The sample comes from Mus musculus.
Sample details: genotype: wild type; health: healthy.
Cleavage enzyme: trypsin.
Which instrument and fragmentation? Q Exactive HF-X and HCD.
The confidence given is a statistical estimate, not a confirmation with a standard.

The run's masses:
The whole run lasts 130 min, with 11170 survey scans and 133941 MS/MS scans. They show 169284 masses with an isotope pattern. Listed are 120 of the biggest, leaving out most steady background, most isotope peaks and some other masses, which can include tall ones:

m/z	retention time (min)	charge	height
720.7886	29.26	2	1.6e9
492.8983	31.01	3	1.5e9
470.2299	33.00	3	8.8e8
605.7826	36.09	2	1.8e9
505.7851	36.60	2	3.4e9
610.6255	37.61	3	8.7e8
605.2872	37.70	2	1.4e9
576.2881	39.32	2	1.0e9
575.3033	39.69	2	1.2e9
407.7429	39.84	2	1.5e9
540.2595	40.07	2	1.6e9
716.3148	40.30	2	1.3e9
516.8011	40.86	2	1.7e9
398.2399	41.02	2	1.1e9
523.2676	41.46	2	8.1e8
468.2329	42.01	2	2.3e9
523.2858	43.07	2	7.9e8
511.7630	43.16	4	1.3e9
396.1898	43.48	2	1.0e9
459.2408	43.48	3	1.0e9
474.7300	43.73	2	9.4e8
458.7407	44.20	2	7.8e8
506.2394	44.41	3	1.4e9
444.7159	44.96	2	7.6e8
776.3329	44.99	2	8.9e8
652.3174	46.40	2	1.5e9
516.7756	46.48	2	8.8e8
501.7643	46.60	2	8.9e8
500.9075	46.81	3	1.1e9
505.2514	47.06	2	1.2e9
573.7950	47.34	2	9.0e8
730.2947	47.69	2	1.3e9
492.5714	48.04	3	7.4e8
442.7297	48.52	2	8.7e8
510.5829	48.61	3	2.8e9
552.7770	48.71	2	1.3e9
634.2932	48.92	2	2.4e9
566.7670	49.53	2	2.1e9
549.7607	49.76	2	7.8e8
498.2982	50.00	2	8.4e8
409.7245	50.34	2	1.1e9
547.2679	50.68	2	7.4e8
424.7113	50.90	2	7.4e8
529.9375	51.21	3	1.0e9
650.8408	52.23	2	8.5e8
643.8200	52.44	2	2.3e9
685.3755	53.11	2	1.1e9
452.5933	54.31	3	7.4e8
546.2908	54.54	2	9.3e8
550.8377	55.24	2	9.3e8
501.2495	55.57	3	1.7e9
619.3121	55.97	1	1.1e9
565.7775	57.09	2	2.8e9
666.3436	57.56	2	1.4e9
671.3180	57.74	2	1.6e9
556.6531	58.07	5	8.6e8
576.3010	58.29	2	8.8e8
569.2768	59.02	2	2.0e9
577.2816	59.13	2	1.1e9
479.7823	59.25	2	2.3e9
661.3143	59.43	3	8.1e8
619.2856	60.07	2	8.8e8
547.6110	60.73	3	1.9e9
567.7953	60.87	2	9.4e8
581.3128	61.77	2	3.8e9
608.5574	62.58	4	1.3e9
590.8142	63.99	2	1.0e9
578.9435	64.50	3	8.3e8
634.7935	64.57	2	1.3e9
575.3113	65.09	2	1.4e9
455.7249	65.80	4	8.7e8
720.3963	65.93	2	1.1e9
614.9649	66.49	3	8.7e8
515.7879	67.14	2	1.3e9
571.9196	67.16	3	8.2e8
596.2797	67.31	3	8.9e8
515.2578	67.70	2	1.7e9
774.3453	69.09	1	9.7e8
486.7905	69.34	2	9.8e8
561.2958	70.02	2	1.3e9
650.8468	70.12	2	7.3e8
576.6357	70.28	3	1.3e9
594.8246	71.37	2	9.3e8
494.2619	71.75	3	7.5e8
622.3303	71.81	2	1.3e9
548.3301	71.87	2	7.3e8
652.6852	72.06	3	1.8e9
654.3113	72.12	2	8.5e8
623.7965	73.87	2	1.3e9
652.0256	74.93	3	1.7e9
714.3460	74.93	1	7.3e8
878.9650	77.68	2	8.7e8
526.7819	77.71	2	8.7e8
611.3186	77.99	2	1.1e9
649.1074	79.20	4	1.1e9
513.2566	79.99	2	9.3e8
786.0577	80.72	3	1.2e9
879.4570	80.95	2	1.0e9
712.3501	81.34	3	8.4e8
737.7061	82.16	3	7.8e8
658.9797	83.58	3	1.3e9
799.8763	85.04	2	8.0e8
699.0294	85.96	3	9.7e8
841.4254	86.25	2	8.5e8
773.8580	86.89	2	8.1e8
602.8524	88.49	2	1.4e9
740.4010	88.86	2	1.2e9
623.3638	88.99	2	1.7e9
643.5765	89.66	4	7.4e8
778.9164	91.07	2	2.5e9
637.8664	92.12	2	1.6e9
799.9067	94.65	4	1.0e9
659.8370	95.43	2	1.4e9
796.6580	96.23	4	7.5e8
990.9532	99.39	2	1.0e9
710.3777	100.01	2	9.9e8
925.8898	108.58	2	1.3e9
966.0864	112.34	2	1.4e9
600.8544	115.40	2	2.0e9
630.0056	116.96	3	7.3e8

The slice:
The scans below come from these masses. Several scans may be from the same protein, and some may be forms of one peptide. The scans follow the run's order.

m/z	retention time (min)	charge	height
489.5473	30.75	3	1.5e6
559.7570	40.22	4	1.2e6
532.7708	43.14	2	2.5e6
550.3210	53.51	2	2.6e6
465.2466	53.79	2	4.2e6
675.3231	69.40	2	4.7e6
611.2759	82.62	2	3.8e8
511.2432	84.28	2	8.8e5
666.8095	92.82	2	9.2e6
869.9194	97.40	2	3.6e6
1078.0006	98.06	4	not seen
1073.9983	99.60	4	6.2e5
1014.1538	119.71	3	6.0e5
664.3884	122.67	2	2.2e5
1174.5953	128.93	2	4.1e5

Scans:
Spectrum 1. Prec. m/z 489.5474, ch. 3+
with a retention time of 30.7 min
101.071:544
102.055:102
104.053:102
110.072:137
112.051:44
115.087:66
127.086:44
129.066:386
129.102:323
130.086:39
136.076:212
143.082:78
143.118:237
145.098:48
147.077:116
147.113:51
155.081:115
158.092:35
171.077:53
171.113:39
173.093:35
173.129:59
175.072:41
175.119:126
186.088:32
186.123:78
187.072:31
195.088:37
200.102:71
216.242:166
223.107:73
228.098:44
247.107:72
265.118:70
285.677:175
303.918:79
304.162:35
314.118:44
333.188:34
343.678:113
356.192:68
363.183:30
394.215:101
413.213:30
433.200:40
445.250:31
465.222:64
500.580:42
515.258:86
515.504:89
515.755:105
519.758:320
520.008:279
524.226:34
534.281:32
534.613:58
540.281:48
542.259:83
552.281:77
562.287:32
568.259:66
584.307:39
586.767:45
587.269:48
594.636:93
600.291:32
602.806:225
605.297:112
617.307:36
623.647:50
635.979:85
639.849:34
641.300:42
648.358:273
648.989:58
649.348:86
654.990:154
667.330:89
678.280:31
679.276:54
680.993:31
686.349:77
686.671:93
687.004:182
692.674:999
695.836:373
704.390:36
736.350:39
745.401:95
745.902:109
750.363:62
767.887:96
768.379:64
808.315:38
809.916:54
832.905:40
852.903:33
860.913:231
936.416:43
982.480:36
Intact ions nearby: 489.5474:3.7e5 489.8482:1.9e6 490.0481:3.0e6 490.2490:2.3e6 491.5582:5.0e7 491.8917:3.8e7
Peptide call: EAMAQKEDMEER (90%)
Fragment assignments:
m/z 175.12: y1
m/z 304.16: y2
m/z 433.20: y3
m/z 679.28: y5
m/z 808.32: y6
m/z 936.42: y7
m/z 568.26: y9 2+
m/z 158.09: y1-NH3
m/z 524.23: y8-NH3 2+
m/z 314.12: b3-H2O
m/z 641.30: b6-H2O
m/z 102.06: a1
m/z 173.09: a2
m/z 101.07: immonium Q
m/z 104.05: immonium M

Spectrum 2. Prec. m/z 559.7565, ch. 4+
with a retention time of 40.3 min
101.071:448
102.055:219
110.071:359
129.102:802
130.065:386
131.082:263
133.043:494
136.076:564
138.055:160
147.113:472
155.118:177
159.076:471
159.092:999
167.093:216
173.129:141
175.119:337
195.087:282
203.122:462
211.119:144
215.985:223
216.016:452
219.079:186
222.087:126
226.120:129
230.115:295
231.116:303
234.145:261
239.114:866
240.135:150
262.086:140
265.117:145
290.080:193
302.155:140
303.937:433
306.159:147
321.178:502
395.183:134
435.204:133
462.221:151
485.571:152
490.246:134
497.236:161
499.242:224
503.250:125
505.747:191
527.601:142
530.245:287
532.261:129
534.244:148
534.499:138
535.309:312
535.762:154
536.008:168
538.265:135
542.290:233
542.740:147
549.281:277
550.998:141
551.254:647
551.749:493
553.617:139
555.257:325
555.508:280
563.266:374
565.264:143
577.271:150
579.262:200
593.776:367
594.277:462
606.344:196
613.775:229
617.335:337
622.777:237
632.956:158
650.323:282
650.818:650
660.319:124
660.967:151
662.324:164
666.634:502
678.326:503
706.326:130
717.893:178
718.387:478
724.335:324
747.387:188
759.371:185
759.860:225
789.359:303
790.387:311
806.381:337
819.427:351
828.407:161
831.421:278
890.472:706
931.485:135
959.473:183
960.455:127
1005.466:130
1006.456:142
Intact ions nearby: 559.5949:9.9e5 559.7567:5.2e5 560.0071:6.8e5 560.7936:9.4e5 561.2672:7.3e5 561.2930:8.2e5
Peptide call: THTGERPFAC(+57.02)SWQEC(+57.02)NKK (99%)
Fragment assignments:
m/z 147.11: y1
m/z 549.28: y4
m/z 678.33: y5
m/z 806.38: y6
m/z 632.96: y15 3+
m/z 666.63: y16 3+
m/z 239.11: b2
m/z 499.24: b9 2+
m/z 579.26: b10 2+
m/z 622.78: b11 2+
m/z 129.10: y1-H2O
m/z 532.26: y4-NH3
m/z 660.32: y5-H2O
m/z 789.36: y6-NH3
m/z 395.18: y6-NH3 2+
m/z 490.25: b9-H2O 2+
m/z 613.78: b11-H2O 2+
m/z 211.12: a2
m/z 555.26: parent-H2O 4+
m/z 555.51: parent-NH3 4+
m/z 101.07: immonium Q
m/z 102.06: immonium E
m/z 110.07: immonium H
m/z 133.04: immonium C(cam)
m/z 159.09: immonium W

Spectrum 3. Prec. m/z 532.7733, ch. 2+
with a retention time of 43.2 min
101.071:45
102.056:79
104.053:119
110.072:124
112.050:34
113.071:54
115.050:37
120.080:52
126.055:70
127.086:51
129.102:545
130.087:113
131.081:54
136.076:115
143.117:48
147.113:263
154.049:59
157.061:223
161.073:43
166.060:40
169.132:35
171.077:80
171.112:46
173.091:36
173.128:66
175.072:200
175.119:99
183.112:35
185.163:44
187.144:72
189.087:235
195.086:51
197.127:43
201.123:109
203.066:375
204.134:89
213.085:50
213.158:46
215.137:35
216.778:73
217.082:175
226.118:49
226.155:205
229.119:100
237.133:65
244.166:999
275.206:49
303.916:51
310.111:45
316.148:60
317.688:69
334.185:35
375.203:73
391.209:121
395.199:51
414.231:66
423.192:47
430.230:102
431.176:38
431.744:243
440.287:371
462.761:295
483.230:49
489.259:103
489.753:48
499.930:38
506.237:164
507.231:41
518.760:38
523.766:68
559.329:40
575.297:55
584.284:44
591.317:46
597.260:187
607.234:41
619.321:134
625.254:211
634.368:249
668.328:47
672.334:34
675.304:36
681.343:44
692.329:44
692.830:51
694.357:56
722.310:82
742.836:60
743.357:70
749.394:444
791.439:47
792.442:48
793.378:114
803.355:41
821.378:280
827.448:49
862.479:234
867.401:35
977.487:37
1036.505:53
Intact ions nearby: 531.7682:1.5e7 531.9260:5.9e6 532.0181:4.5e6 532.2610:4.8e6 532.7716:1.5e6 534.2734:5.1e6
Peptide call: DSLDLMSRK (98%)
Fragment assignments:
m/z 147.11: y1
m/z 634.37: y5
m/z 317.69: y5 2+
m/z 749.39: y6
m/z 375.20: y6 2+
m/z 862.48: y7
m/z 431.74: y7 2+
m/z 203.07: b2
m/z 316.15: b3
m/z 431.18: b4
m/z 675.30: b6
m/z 129.10: y1-H2O
m/z 130.09: y1-NH3
m/z 175.07: a2
m/z 523.77: parent-H2O 2+
m/z 104.05: immonium M

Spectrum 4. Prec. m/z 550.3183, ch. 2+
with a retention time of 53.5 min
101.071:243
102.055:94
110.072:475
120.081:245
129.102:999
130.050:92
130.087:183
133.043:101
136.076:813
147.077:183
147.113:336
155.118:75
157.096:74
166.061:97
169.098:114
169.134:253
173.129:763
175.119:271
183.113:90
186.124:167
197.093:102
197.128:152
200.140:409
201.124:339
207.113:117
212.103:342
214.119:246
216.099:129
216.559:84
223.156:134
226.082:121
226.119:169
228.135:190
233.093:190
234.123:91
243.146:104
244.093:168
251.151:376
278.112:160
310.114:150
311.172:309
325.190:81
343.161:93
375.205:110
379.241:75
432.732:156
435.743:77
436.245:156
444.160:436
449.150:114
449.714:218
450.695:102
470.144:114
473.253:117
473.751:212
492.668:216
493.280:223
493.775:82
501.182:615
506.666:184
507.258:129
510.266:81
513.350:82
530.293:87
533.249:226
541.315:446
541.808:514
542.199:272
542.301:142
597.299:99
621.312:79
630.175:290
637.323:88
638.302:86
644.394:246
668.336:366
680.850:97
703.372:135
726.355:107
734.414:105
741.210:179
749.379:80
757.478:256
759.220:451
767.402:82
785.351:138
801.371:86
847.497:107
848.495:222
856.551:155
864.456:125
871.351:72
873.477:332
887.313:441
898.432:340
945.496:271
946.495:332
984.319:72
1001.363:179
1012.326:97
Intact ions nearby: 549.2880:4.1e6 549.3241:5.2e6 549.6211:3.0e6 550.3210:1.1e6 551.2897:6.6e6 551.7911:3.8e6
Peptide call: QDVLMRPLK (99%)
Fragment assignments:
m/z 147.11: y1
m/z 513.35: y4
m/z 644.39: y5
m/z 757.48: y6
m/z 379.24: y6 2+
m/z 856.55: y7
m/z 244.09: b2
m/z 343.16: b3
m/z 129.10: y1-H2O
m/z 130.09: y1-NH3
m/z 226.08: b2-H2O
m/z 726.36: b6-NH3
m/z 101.07: a1
m/z 216.10: a2
m/z 541.32: parent-H2O 2+
m/z 541.81: parent-NH3 2+

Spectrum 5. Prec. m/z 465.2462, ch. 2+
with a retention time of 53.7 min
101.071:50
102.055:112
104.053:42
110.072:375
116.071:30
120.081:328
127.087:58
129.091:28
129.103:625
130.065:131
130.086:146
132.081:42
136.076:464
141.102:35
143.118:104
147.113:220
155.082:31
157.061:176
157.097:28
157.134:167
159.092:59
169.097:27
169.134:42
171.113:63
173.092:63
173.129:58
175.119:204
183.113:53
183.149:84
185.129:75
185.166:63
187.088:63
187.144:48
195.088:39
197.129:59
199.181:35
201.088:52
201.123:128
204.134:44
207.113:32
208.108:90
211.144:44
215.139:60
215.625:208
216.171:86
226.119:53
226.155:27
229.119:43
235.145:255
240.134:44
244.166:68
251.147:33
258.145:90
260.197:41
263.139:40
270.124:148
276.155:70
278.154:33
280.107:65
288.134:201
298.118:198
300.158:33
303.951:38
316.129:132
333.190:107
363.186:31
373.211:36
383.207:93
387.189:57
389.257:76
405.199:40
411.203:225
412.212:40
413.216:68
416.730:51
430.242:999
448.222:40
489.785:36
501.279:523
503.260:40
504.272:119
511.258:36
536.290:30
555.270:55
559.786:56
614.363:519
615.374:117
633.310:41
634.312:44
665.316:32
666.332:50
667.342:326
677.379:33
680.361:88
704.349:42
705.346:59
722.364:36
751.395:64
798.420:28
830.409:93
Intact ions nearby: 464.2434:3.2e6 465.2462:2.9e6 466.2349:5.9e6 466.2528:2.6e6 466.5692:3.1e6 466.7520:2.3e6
Peptide call: EWLAPASR (99%)
Fragment assignments:
m/z 175.12: y1
m/z 333.19: y3
m/z 430.24: y4
m/z 215.63: y4 2+
m/z 501.28: y5
m/z 614.36: y6
m/z 316.13: b2
m/z 413.22: y4-NH3
m/z 207.11: y4-NH3 2+
m/z 298.12: b2-H2O
m/z 411.20: b3-H2O
m/z 102.06: a1
m/z 288.13: a2
m/z 240.13: internal APA
m/z 159.09: immonium W

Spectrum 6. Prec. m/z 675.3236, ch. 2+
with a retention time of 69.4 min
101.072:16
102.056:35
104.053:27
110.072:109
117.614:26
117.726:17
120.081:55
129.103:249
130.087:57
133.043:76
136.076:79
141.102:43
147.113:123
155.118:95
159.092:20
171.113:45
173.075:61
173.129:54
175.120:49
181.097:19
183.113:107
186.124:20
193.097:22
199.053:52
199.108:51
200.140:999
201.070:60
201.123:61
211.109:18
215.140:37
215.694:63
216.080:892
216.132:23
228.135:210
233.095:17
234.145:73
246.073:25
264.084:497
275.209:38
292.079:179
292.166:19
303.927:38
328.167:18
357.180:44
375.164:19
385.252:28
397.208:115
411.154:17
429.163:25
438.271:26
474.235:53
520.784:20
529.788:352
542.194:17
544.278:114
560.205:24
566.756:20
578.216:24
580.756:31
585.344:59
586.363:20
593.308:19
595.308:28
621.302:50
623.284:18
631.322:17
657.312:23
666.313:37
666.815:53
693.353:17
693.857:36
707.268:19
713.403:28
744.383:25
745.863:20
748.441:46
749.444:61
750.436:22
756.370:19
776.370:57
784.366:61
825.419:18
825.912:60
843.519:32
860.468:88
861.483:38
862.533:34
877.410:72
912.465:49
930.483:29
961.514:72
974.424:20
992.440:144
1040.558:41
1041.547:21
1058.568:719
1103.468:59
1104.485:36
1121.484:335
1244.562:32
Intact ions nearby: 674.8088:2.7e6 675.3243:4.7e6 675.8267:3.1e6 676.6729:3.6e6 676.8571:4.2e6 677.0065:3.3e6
Peptide call: C(+57.02)MPTFQFYKK (99%)
Fragment assignments:
m/z 147.11: y1
m/z 275.21: y2
m/z 438.27: y3
m/z 585.34: y4
m/z 713.40: y5
m/z 860.47: y6
m/z 961.51: y7
m/z 1058.57: y8
m/z 529.79: y8 2+
m/z 595.31: y9 2+
m/z 292.08: b2
m/z 129.10: y1-H2O
m/z 130.09: y1-NH3
m/z 1040.56: y8-H2O
m/z 1041.55: y8-NH3
m/z 520.78: y8-H2O 2+
m/z 133.04: a1
m/z 264.08: a2
m/z 666.31: parent-H2O 2+
m/z 666.82: parent-NH3 2+
m/z 474.24: internal PTFQ
m/z 621.30: internal PTFQF
m/z 784.37: internal PTFQFY
m/z 101.07: immonium Q
m/z 104.05: immonium M
m/z 120.08: immonium F
m/z 136.08: immonium Y
Likely co-fragmented peptide: NIEDTTMFYSK (2+, m/z 674.81): b2 228.14, y2 234.15, b3 357.18, y3 397.21, y4 544.28, y6 776.37, y7 877.41, y8 992.44, y9 1121.48

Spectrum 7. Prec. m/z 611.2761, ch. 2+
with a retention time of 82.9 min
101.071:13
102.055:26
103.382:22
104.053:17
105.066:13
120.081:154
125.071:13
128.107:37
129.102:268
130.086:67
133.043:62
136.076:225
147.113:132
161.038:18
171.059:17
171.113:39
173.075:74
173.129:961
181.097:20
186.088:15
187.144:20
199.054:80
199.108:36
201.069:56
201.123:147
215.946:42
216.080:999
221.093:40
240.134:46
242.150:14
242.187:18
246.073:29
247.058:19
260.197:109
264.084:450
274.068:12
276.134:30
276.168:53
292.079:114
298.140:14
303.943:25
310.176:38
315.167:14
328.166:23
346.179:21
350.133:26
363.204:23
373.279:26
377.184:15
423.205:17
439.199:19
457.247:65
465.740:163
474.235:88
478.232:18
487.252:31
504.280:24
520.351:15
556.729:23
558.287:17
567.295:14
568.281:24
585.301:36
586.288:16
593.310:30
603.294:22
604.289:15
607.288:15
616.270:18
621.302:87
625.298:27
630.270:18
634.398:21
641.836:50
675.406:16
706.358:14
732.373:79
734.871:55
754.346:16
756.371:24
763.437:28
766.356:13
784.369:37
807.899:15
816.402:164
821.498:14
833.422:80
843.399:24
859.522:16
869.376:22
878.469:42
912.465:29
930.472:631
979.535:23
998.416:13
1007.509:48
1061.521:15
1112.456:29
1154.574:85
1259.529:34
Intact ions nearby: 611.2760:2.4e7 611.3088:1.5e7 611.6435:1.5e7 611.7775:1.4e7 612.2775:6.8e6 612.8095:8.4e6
Compared with scan 6, this peptide measures about 128.10 Da lighter. The peaks in common include scan 6's b2 and y1. Shifted by that mass: scan 6's y3 to 310.18 (y2 here), y4 to 457.25 (y3 here), y5 to 585.30 (y4 here), y6 to 732.37 (y5 here), y7 to 833.42 (y6 here).
Peptide call: C(+57.02)MPTFQFYK (99%)
Fragment assignments:
m/z 147.11: y1
m/z 310.18: y2
m/z 457.25: y3
m/z 585.30: y4
m/z 732.37: y5
m/z 833.42: y6
m/z 930.47: y7
m/z 465.74: y7 2+
m/z 1061.52: y8
m/z 292.08: b2
m/z 129.10: y1-H2O
m/z 130.09: y1-NH3
m/z 567.30: y4-H2O
m/z 568.28: y4-NH3
m/z 912.47: y7-H2O
m/z 274.07: b2-H2O
m/z 133.04: a1
m/z 264.08: a2
m/z 328.17: internal PTF-H2O
m/z 346.18: internal PTF
m/z 377.18: internal TFQ
m/z 423.21: internal FQF
m/z 439.20: internal QFY
m/z 474.24: internal PTFQ
m/z 621.30: internal PTFQF
m/z 784.37: internal PTFQFY
m/z 101.07: immonium Q
m/z 104.05: immonium M
m/z 120.08: immonium F
m/z 136.08: immonium Y
Likely co-fragmented peptide: SIYGEKFEDENFILK (3+, m/z 611.31): b2 201.12, y2 260.20, y3 373.28, y4 520.35, y6 763.44, y8 1007.51, y9 1154.57

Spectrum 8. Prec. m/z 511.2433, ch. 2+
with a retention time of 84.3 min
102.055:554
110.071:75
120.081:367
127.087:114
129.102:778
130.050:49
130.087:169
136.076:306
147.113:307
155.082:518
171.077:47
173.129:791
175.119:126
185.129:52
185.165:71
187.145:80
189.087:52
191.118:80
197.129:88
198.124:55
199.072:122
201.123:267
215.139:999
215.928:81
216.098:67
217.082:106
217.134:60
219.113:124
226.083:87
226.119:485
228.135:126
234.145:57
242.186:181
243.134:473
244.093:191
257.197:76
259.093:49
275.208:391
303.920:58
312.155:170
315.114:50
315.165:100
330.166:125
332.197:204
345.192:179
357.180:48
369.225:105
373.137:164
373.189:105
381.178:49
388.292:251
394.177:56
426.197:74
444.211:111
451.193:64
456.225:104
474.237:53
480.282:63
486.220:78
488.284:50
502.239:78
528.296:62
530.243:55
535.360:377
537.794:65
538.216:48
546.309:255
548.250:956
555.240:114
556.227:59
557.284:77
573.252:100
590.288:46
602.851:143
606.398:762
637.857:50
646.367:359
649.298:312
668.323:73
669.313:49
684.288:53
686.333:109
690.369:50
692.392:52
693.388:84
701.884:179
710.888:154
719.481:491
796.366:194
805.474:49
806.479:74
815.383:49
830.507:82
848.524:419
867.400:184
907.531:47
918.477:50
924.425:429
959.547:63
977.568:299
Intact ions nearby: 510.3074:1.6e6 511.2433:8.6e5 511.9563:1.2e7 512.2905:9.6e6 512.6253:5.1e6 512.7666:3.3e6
Peptide call: PGAFTPGC(+57.02)SK (99%)
Fragment assignments:
m/z 147.11: y1
m/z 234.15: y2
m/z 394.18: y3
m/z 451.19: y4
m/z 548.25: y5
m/z 649.30: y6
m/z 796.37: y7
m/z 867.40: y8
m/z 924.43: y9
m/z 155.08: b2
m/z 226.12: b3
m/z 373.19: b4
m/z 474.24: b5
m/z 129.10: y1-H2O
m/z 130.09: y1-NH3
m/z 530.24: y5-H2O
m/z 456.23: b5-H2O
m/z 127.09: a2
m/z 198.12: a3
m/z 345.19: a4
m/z 502.24: parent-H2O 2+
m/z 315.11: internal PGC(+57.02)
m/z 120.08: immonium F

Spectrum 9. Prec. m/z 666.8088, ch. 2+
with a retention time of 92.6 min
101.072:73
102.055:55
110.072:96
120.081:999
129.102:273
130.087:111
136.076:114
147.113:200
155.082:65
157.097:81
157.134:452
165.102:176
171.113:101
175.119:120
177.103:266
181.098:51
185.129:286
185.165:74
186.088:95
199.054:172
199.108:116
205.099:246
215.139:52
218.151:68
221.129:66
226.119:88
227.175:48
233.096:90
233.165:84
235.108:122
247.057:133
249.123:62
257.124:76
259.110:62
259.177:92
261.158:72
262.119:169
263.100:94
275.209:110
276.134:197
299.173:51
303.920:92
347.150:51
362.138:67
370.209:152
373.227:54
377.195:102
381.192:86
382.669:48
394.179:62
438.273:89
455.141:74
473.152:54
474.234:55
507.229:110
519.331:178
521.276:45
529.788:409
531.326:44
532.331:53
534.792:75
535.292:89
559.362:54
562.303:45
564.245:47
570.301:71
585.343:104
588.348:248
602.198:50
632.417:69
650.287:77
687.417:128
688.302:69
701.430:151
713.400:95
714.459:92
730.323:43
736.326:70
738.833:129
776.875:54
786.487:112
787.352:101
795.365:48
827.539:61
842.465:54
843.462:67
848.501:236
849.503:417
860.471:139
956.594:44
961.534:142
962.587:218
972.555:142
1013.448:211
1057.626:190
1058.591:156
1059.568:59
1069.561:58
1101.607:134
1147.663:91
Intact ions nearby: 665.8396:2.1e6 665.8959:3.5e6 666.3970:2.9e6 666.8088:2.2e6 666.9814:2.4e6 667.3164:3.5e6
Against scan 6, this peptide measures about 17.03 Da lighter. Recurring here: that scan's y1, y2, y3, y4, y5, y6 and y8 2+.
Peptide call: C(+39.99)MPTFQFYKK (75%)
Fragment assignments:
m/z 147.11: y1
m/z 275.21: y2
m/z 438.27: y3
m/z 585.34: y4
m/z 713.40: y5
m/z 860.47: y6
m/z 529.79: y8 2+
m/z 473.15: b4
m/z 129.10: y1-H2O
m/z 130.09: y1-NH3
m/z 521.28: y8-NH3 2+
m/z 455.14: b4-H2O
m/z 247.06: a2
m/z 474.23: internal PTFQ
m/z 101.07: immonium Q
m/z 120.08: immonium F
m/z 136.08: immonium Y

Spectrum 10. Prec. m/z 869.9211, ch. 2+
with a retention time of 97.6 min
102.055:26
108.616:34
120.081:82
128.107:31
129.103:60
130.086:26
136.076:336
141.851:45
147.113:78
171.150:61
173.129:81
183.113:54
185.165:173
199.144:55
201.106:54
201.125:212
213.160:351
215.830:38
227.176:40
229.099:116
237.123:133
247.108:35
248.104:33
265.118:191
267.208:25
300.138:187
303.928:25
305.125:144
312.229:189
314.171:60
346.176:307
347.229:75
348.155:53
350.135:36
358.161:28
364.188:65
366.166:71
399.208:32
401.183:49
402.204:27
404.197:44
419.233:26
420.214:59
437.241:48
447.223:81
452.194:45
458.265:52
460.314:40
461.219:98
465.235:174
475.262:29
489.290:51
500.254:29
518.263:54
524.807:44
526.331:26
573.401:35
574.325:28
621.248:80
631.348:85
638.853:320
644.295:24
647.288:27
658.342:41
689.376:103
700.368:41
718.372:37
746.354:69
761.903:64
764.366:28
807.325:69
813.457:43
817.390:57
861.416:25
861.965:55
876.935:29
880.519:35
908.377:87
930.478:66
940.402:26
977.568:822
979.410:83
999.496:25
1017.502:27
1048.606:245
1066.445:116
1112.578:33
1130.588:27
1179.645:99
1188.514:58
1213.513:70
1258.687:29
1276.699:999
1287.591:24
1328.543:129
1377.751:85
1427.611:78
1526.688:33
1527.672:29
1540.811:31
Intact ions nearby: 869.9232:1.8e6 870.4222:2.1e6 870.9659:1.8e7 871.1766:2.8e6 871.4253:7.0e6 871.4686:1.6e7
Peptide call: LVVVDFSATWC(+57.02)GPC(+57.02)K (99%)
Fragment assignments:
m/z 147.11: y1
m/z 404.20: y3
m/z 461.22: y4
m/z 621.25: y5
m/z 807.33: y6
m/z 908.38: y7
m/z 979.41: y8
m/z 1066.45: y9
m/z 1213.51: y10
m/z 1328.54: y11
m/z 1427.61: y12
m/z 1526.69: y13
m/z 213.16: b2
m/z 312.23: b3
m/z 129.10: y1-H2O
m/z 130.09: y1-NH3
m/z 813.46: b8-H2O
m/z 185.17: a2
m/z 314.17: internal VVD
m/z 350.14: internal DFS
m/z 120.08: immonium F

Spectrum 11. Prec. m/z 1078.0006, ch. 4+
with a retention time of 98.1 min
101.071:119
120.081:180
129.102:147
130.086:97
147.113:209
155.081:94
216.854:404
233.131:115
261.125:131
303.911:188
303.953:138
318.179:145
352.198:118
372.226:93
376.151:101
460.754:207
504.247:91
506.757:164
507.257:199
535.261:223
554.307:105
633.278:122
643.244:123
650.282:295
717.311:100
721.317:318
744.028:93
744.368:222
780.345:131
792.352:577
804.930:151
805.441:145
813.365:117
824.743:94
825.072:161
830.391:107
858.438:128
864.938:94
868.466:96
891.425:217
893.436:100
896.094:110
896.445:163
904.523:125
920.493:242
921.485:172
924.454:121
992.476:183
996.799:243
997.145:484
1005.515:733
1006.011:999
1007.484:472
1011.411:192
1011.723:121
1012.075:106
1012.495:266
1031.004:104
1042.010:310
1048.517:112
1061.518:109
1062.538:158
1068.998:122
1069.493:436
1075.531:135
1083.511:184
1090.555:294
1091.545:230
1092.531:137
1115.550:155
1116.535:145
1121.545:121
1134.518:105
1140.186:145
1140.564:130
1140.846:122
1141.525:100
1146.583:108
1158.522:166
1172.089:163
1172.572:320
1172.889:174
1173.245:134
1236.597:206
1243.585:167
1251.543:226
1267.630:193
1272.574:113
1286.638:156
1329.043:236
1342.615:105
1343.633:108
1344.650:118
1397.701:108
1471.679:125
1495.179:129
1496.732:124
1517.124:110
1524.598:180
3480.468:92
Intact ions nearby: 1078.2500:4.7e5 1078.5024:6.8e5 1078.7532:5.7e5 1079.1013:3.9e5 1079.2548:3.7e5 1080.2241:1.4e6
Peptide call: M(+15.99)IKPFFHSLC(+57.02)DKYSNVVFLEVDVDDC(+57.02)QDVAADC(+57.02)EVK (90%)
Fragment assignments:
m/z 147.11: y1
m/z 535.26: y4
m/z 650.28: y5
m/z 721.32: y6
m/z 792.35: y7
m/z 891.43: y8
m/z 1134.52: y10
m/z 1524.60: y13
m/z 261.13: b2
m/z 992.48: b16 2+
m/z 1042.01: b17 2+
m/z 1115.55: b18 2+
m/z 744.03: b18 3+
m/z 1172.09: b19 2+
m/z 1236.60: b20 2+
m/z 824.74: b20 3+
m/z 896.09: b22 3+
m/z 1140.19: b28 3+
m/z 129.10: y1-H2O
m/z 130.09: y1-NH3
m/z 233.13: a2
m/z 101.07: immonium Q
m/z 120.08: immonium F
m/z 744.37: b18 3+ 13C
m/z 825.07: b20 3+ 13C

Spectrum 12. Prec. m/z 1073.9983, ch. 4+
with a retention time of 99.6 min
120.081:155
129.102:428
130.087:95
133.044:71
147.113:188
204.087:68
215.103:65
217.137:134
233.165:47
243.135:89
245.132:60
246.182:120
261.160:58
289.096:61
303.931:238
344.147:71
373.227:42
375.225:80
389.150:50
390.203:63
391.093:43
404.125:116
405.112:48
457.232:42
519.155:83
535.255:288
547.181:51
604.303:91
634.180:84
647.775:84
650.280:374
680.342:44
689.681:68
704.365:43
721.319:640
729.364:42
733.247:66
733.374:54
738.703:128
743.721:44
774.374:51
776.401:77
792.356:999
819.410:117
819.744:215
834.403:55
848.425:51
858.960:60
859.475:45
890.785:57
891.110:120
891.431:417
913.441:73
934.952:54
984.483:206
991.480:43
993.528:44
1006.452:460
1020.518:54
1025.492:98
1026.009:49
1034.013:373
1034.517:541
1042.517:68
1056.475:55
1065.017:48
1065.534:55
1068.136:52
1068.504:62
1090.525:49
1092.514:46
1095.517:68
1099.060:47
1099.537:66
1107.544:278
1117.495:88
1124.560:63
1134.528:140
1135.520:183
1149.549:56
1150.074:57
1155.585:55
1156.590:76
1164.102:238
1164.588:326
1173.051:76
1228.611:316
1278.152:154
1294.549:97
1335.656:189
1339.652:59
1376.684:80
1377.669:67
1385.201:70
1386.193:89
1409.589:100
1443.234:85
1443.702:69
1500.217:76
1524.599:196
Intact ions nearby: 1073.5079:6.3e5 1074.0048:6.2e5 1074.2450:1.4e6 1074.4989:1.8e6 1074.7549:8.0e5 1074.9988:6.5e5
Against scan 11, the neutral mass is about 16.01 Da lighter. The peaks in common include that scan's y1, y4, y5, y6, y7, y8, y10 and y13. Shifted by that mass, divided by the ion's charge: that scan's b16 2+ to 984.48, b17 2+ to 1034.01, b18 2+ to 1107.54, b18 3+ to 738.70, b19 2+ to 1164.10.
Peptide call: MIKPFFHSLC(+57.02)DKYSNVVFLEVDVDDC(+57.02)QDVAADC(+57.02)EVK (99%)
Fragment assignments:
m/z 147.11: y1
m/z 246.18: y2
m/z 375.23: y3
m/z 535.26: y4
m/z 650.28: y5
m/z 721.32: y6
m/z 792.36: y7
m/z 891.43: y8
m/z 1006.45: y9
m/z 1134.53: y10
m/z 1294.55: y11
m/z 647.78: y11 2+
m/z 1409.59: y12
m/z 1524.60: y13
m/z 245.13: b2
m/z 373.23: b3
m/z 834.40: b13 2+
m/z 934.95: b15 2+
m/z 984.48: b16 2+
m/z 1034.01: b17 2+
m/z 689.68: b17 3+
m/z 1107.54: b18 2+
m/z 738.70: b18 3+
m/z 1164.10: b19 2+
m/z 776.40: b19 3+
m/z 1228.61: b20 2+
m/z 819.41: b20 3+
m/z 1278.15: b21 2+
m/z 1335.66: b22 2+
m/z 890.79: b22 3+
m/z 1385.20: b23 2+
m/z 1500.22: b25 2+
m/z 129.10: y1-H2O
m/z 130.09: y1-NH3
m/z 1117.50: y10-NH3
m/z 1025.49: b17-NH3 2+
m/z 1155.59: b19-NH3 2+
m/z 1376.68: b23-NH3 2+
m/z 217.14: a2
m/z 215.10: internal VD
m/z 233.17: internal FL-CO
m/z 243.14: internal LE
m/z 261.16: internal FL
m/z 289.10: internal C(+57.02)Q
m/z 344.15: internal EVD
m/z 389.15: internal LC(+57.02)D
m/z 390.20: internal FLE
m/z 391.09: internal DDC(+57.02)
m/z 404.13: internal DC(+57.02)Q
m/z 457.23: internal LEVD
m/z 519.16: internal DDC(+57.02)Q
m/z 120.08: immonium F
m/z 133.04: immonium C(cam)
m/z 819.74: b20 3+ 13C
m/z 1034.52: b17 2+ 13C

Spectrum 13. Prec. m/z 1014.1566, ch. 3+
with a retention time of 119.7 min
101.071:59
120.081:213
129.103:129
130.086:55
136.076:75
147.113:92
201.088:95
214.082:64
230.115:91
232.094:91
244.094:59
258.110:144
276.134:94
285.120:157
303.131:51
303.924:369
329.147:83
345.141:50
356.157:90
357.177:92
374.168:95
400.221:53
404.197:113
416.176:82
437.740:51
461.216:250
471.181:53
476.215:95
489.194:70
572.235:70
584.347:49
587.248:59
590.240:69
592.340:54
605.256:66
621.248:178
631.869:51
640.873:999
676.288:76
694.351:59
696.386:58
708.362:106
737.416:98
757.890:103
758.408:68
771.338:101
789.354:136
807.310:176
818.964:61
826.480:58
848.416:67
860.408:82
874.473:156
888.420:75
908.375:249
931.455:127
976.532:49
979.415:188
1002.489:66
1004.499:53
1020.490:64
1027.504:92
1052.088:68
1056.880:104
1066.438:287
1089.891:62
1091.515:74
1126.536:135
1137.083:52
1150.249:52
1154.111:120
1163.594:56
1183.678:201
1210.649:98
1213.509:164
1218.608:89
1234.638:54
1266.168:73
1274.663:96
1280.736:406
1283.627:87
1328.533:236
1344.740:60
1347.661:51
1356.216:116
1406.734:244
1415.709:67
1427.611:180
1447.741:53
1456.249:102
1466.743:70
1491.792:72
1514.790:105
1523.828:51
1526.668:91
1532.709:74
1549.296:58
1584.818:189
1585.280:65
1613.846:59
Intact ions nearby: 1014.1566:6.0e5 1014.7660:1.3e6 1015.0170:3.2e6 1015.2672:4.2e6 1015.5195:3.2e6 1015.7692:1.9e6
Against scan 10, the neutral mass is about 1301.62 Da heavier. The peaks in common include scan 10's y5, y7, y8, y9, y10, y11, y12 and y13. Moved by the same mass: scan 10's b2 to 1514.79 (b15 here), b3 to 1613.85 (b16 here).
Peptide call: EAFQEALAAAGDKLVVVDFSATWC(+57.02)GPC(+57.02)K (98%)
Fragment assignments:
m/z 147.11: y1
m/z 404.20: y3
m/z 461.22: y4
m/z 621.25: y5
m/z 908.38: y7
m/z 979.42: y8
m/z 1066.44: y9
m/z 1213.51: y10
m/z 1328.53: y11
m/z 1427.61: y12
m/z 1526.67: y13
m/z 1126.54: y21 2+
m/z 1218.61: y23 2+
m/z 201.09: b2
m/z 476.22: b4
m/z 605.26: b5
m/z 676.29: b6
m/z 860.41: b8
m/z 931.46: b9
m/z 1002.49: b10
m/z 1415.71: b14
m/z 708.36: b14 2+
m/z 1514.79: b15
m/z 757.89: b15 2+
m/z 1613.85: b16
m/z 129.10: y1-H2O
m/z 130.09: y1-NH3
m/z 587.25: b5-H2O
m/z 244.09: internal AGD
m/z 329.15: internal QEA
m/z 101.07: immonium Q
m/z 120.08: immonium F
Likely co-fragmented peptide: SGSAADTQAVADAVTYQLGFHSIELNEPPLVHTAASLFK (4+, m/z 1014.76): b3 232.09, b4 303.13, b5 374.17, b6 489.19, b7 590.24, y7 737.42, y8 874.47, y11 1183.68, y12 1280.74, y14 1523.83

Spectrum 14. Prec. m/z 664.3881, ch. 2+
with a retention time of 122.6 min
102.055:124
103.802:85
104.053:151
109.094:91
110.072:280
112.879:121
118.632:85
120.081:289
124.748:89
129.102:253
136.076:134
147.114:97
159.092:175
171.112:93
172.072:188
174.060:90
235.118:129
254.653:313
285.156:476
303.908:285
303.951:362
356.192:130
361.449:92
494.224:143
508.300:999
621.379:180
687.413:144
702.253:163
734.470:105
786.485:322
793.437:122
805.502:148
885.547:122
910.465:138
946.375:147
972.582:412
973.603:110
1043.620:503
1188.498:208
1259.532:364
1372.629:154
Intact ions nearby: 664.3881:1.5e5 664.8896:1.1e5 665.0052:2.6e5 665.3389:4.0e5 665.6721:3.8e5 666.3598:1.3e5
Peptide call: NGLASVVQALLSR (99%)
Fragment assignments:
m/z 687.41: y6
m/z 786.49: y7
m/z 885.55: y8
m/z 972.58: y9
m/z 1043.62: y10
m/z 172.07: b2
m/z 285.16: b3
m/z 356.19: b4

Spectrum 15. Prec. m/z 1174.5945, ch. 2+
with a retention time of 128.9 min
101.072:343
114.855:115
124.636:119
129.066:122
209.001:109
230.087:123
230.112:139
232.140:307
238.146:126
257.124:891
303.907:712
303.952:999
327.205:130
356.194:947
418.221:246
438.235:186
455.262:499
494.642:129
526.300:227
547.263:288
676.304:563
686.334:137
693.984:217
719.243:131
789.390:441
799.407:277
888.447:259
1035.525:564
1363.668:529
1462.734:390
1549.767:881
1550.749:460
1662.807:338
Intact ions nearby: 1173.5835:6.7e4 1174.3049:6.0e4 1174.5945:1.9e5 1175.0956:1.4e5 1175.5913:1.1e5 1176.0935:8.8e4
Peptide call: GAQVVAC(+57.02)LSVNDVFVIEEWGR (99%)
Fragment assignments:
m/z 232.14: y2
m/z 418.22: y3
m/z 547.26: y4
m/z 676.30: y5
m/z 789.39: y6
m/z 888.45: y7
m/z 1035.53: y8
m/z 1363.67: y11
m/z 1462.73: y12
m/z 1549.77: y13
m/z 129.07: b2
m/z 257.12: b3
m/z 356.19: b4
m/z 455.26: b5
m/z 526.30: b6
m/z 686.33: b7
m/z 799.41: b8
m/z 438.24: b5-NH3
m/z 101.07: a2
m/z 327.21: internal QVV

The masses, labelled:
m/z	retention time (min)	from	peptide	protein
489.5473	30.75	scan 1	EAMAQKEDMEER	Ppfia1
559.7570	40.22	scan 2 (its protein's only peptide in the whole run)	THTGERPFAC(+57.02)SWQEC(+57.02)NKK	Klf13 (rests on one peptide)
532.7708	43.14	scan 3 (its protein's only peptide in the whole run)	DSLDLMSRK	Lca5 (rests on one peptide)
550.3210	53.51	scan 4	QDVLMRPLK	Tjp3
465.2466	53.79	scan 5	EWLAPASR	Tjp3
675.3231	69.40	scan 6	C(+57.02)MPTFQFYKK	Txn
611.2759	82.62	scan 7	C(+57.02)MPTFQFYK	Txn
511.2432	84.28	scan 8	PGAFTPGC(+57.02)SK	Prdx5
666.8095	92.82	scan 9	C(+39.99)MPTFQFYKK (uncertain)	Txn, if the peptide is right
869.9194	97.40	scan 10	LVVVDFSATWC(+57.02)GPC(+57.02)K	Txn
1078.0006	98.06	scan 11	M(+15.99)IKPFFHSLC(+57.02)DKYSNVVFLEVDVDDC(+57.02)QDVAADC(+57.02)EVK	Txn
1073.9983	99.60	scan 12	MIKPFFHSLC(+57.02)DKYSNVVFLEVDVDDC(+57.02)QDVAADC(+57.02)EVK	Txn
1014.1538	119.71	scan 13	EAFQEALAAAGDKLVVVDFSATWC(+57.02)GPC(+57.02)K	Txn
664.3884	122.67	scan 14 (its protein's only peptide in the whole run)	NGLASVVQALLSR	Ankrd52 (rests on one peptide)
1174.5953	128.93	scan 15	GAQVVAC(+57.02)LSVNDVFVIEEWGR	Prdx5

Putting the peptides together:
- Scans 4 and 5: 2 peptides of Tight junction protein ZO-3 (Tjp3, Q9QXY1). These scans cover residues 178-186 and 704-711 of its 905 residues.
- Scans 6, 7, 10, 11, 12 and 13: 5 peptides of Thioredoxin (Txn, P10639). These scans cover residues 9-82 of its 105 residues. Scan 9 may belong here too.
- Scans 8 and 15: 2 peptides of Peroxiredoxin-5, mitochondrial (Prdx5, P99029). These scans cover residues 89-98 and 115-135 of its 210 residues.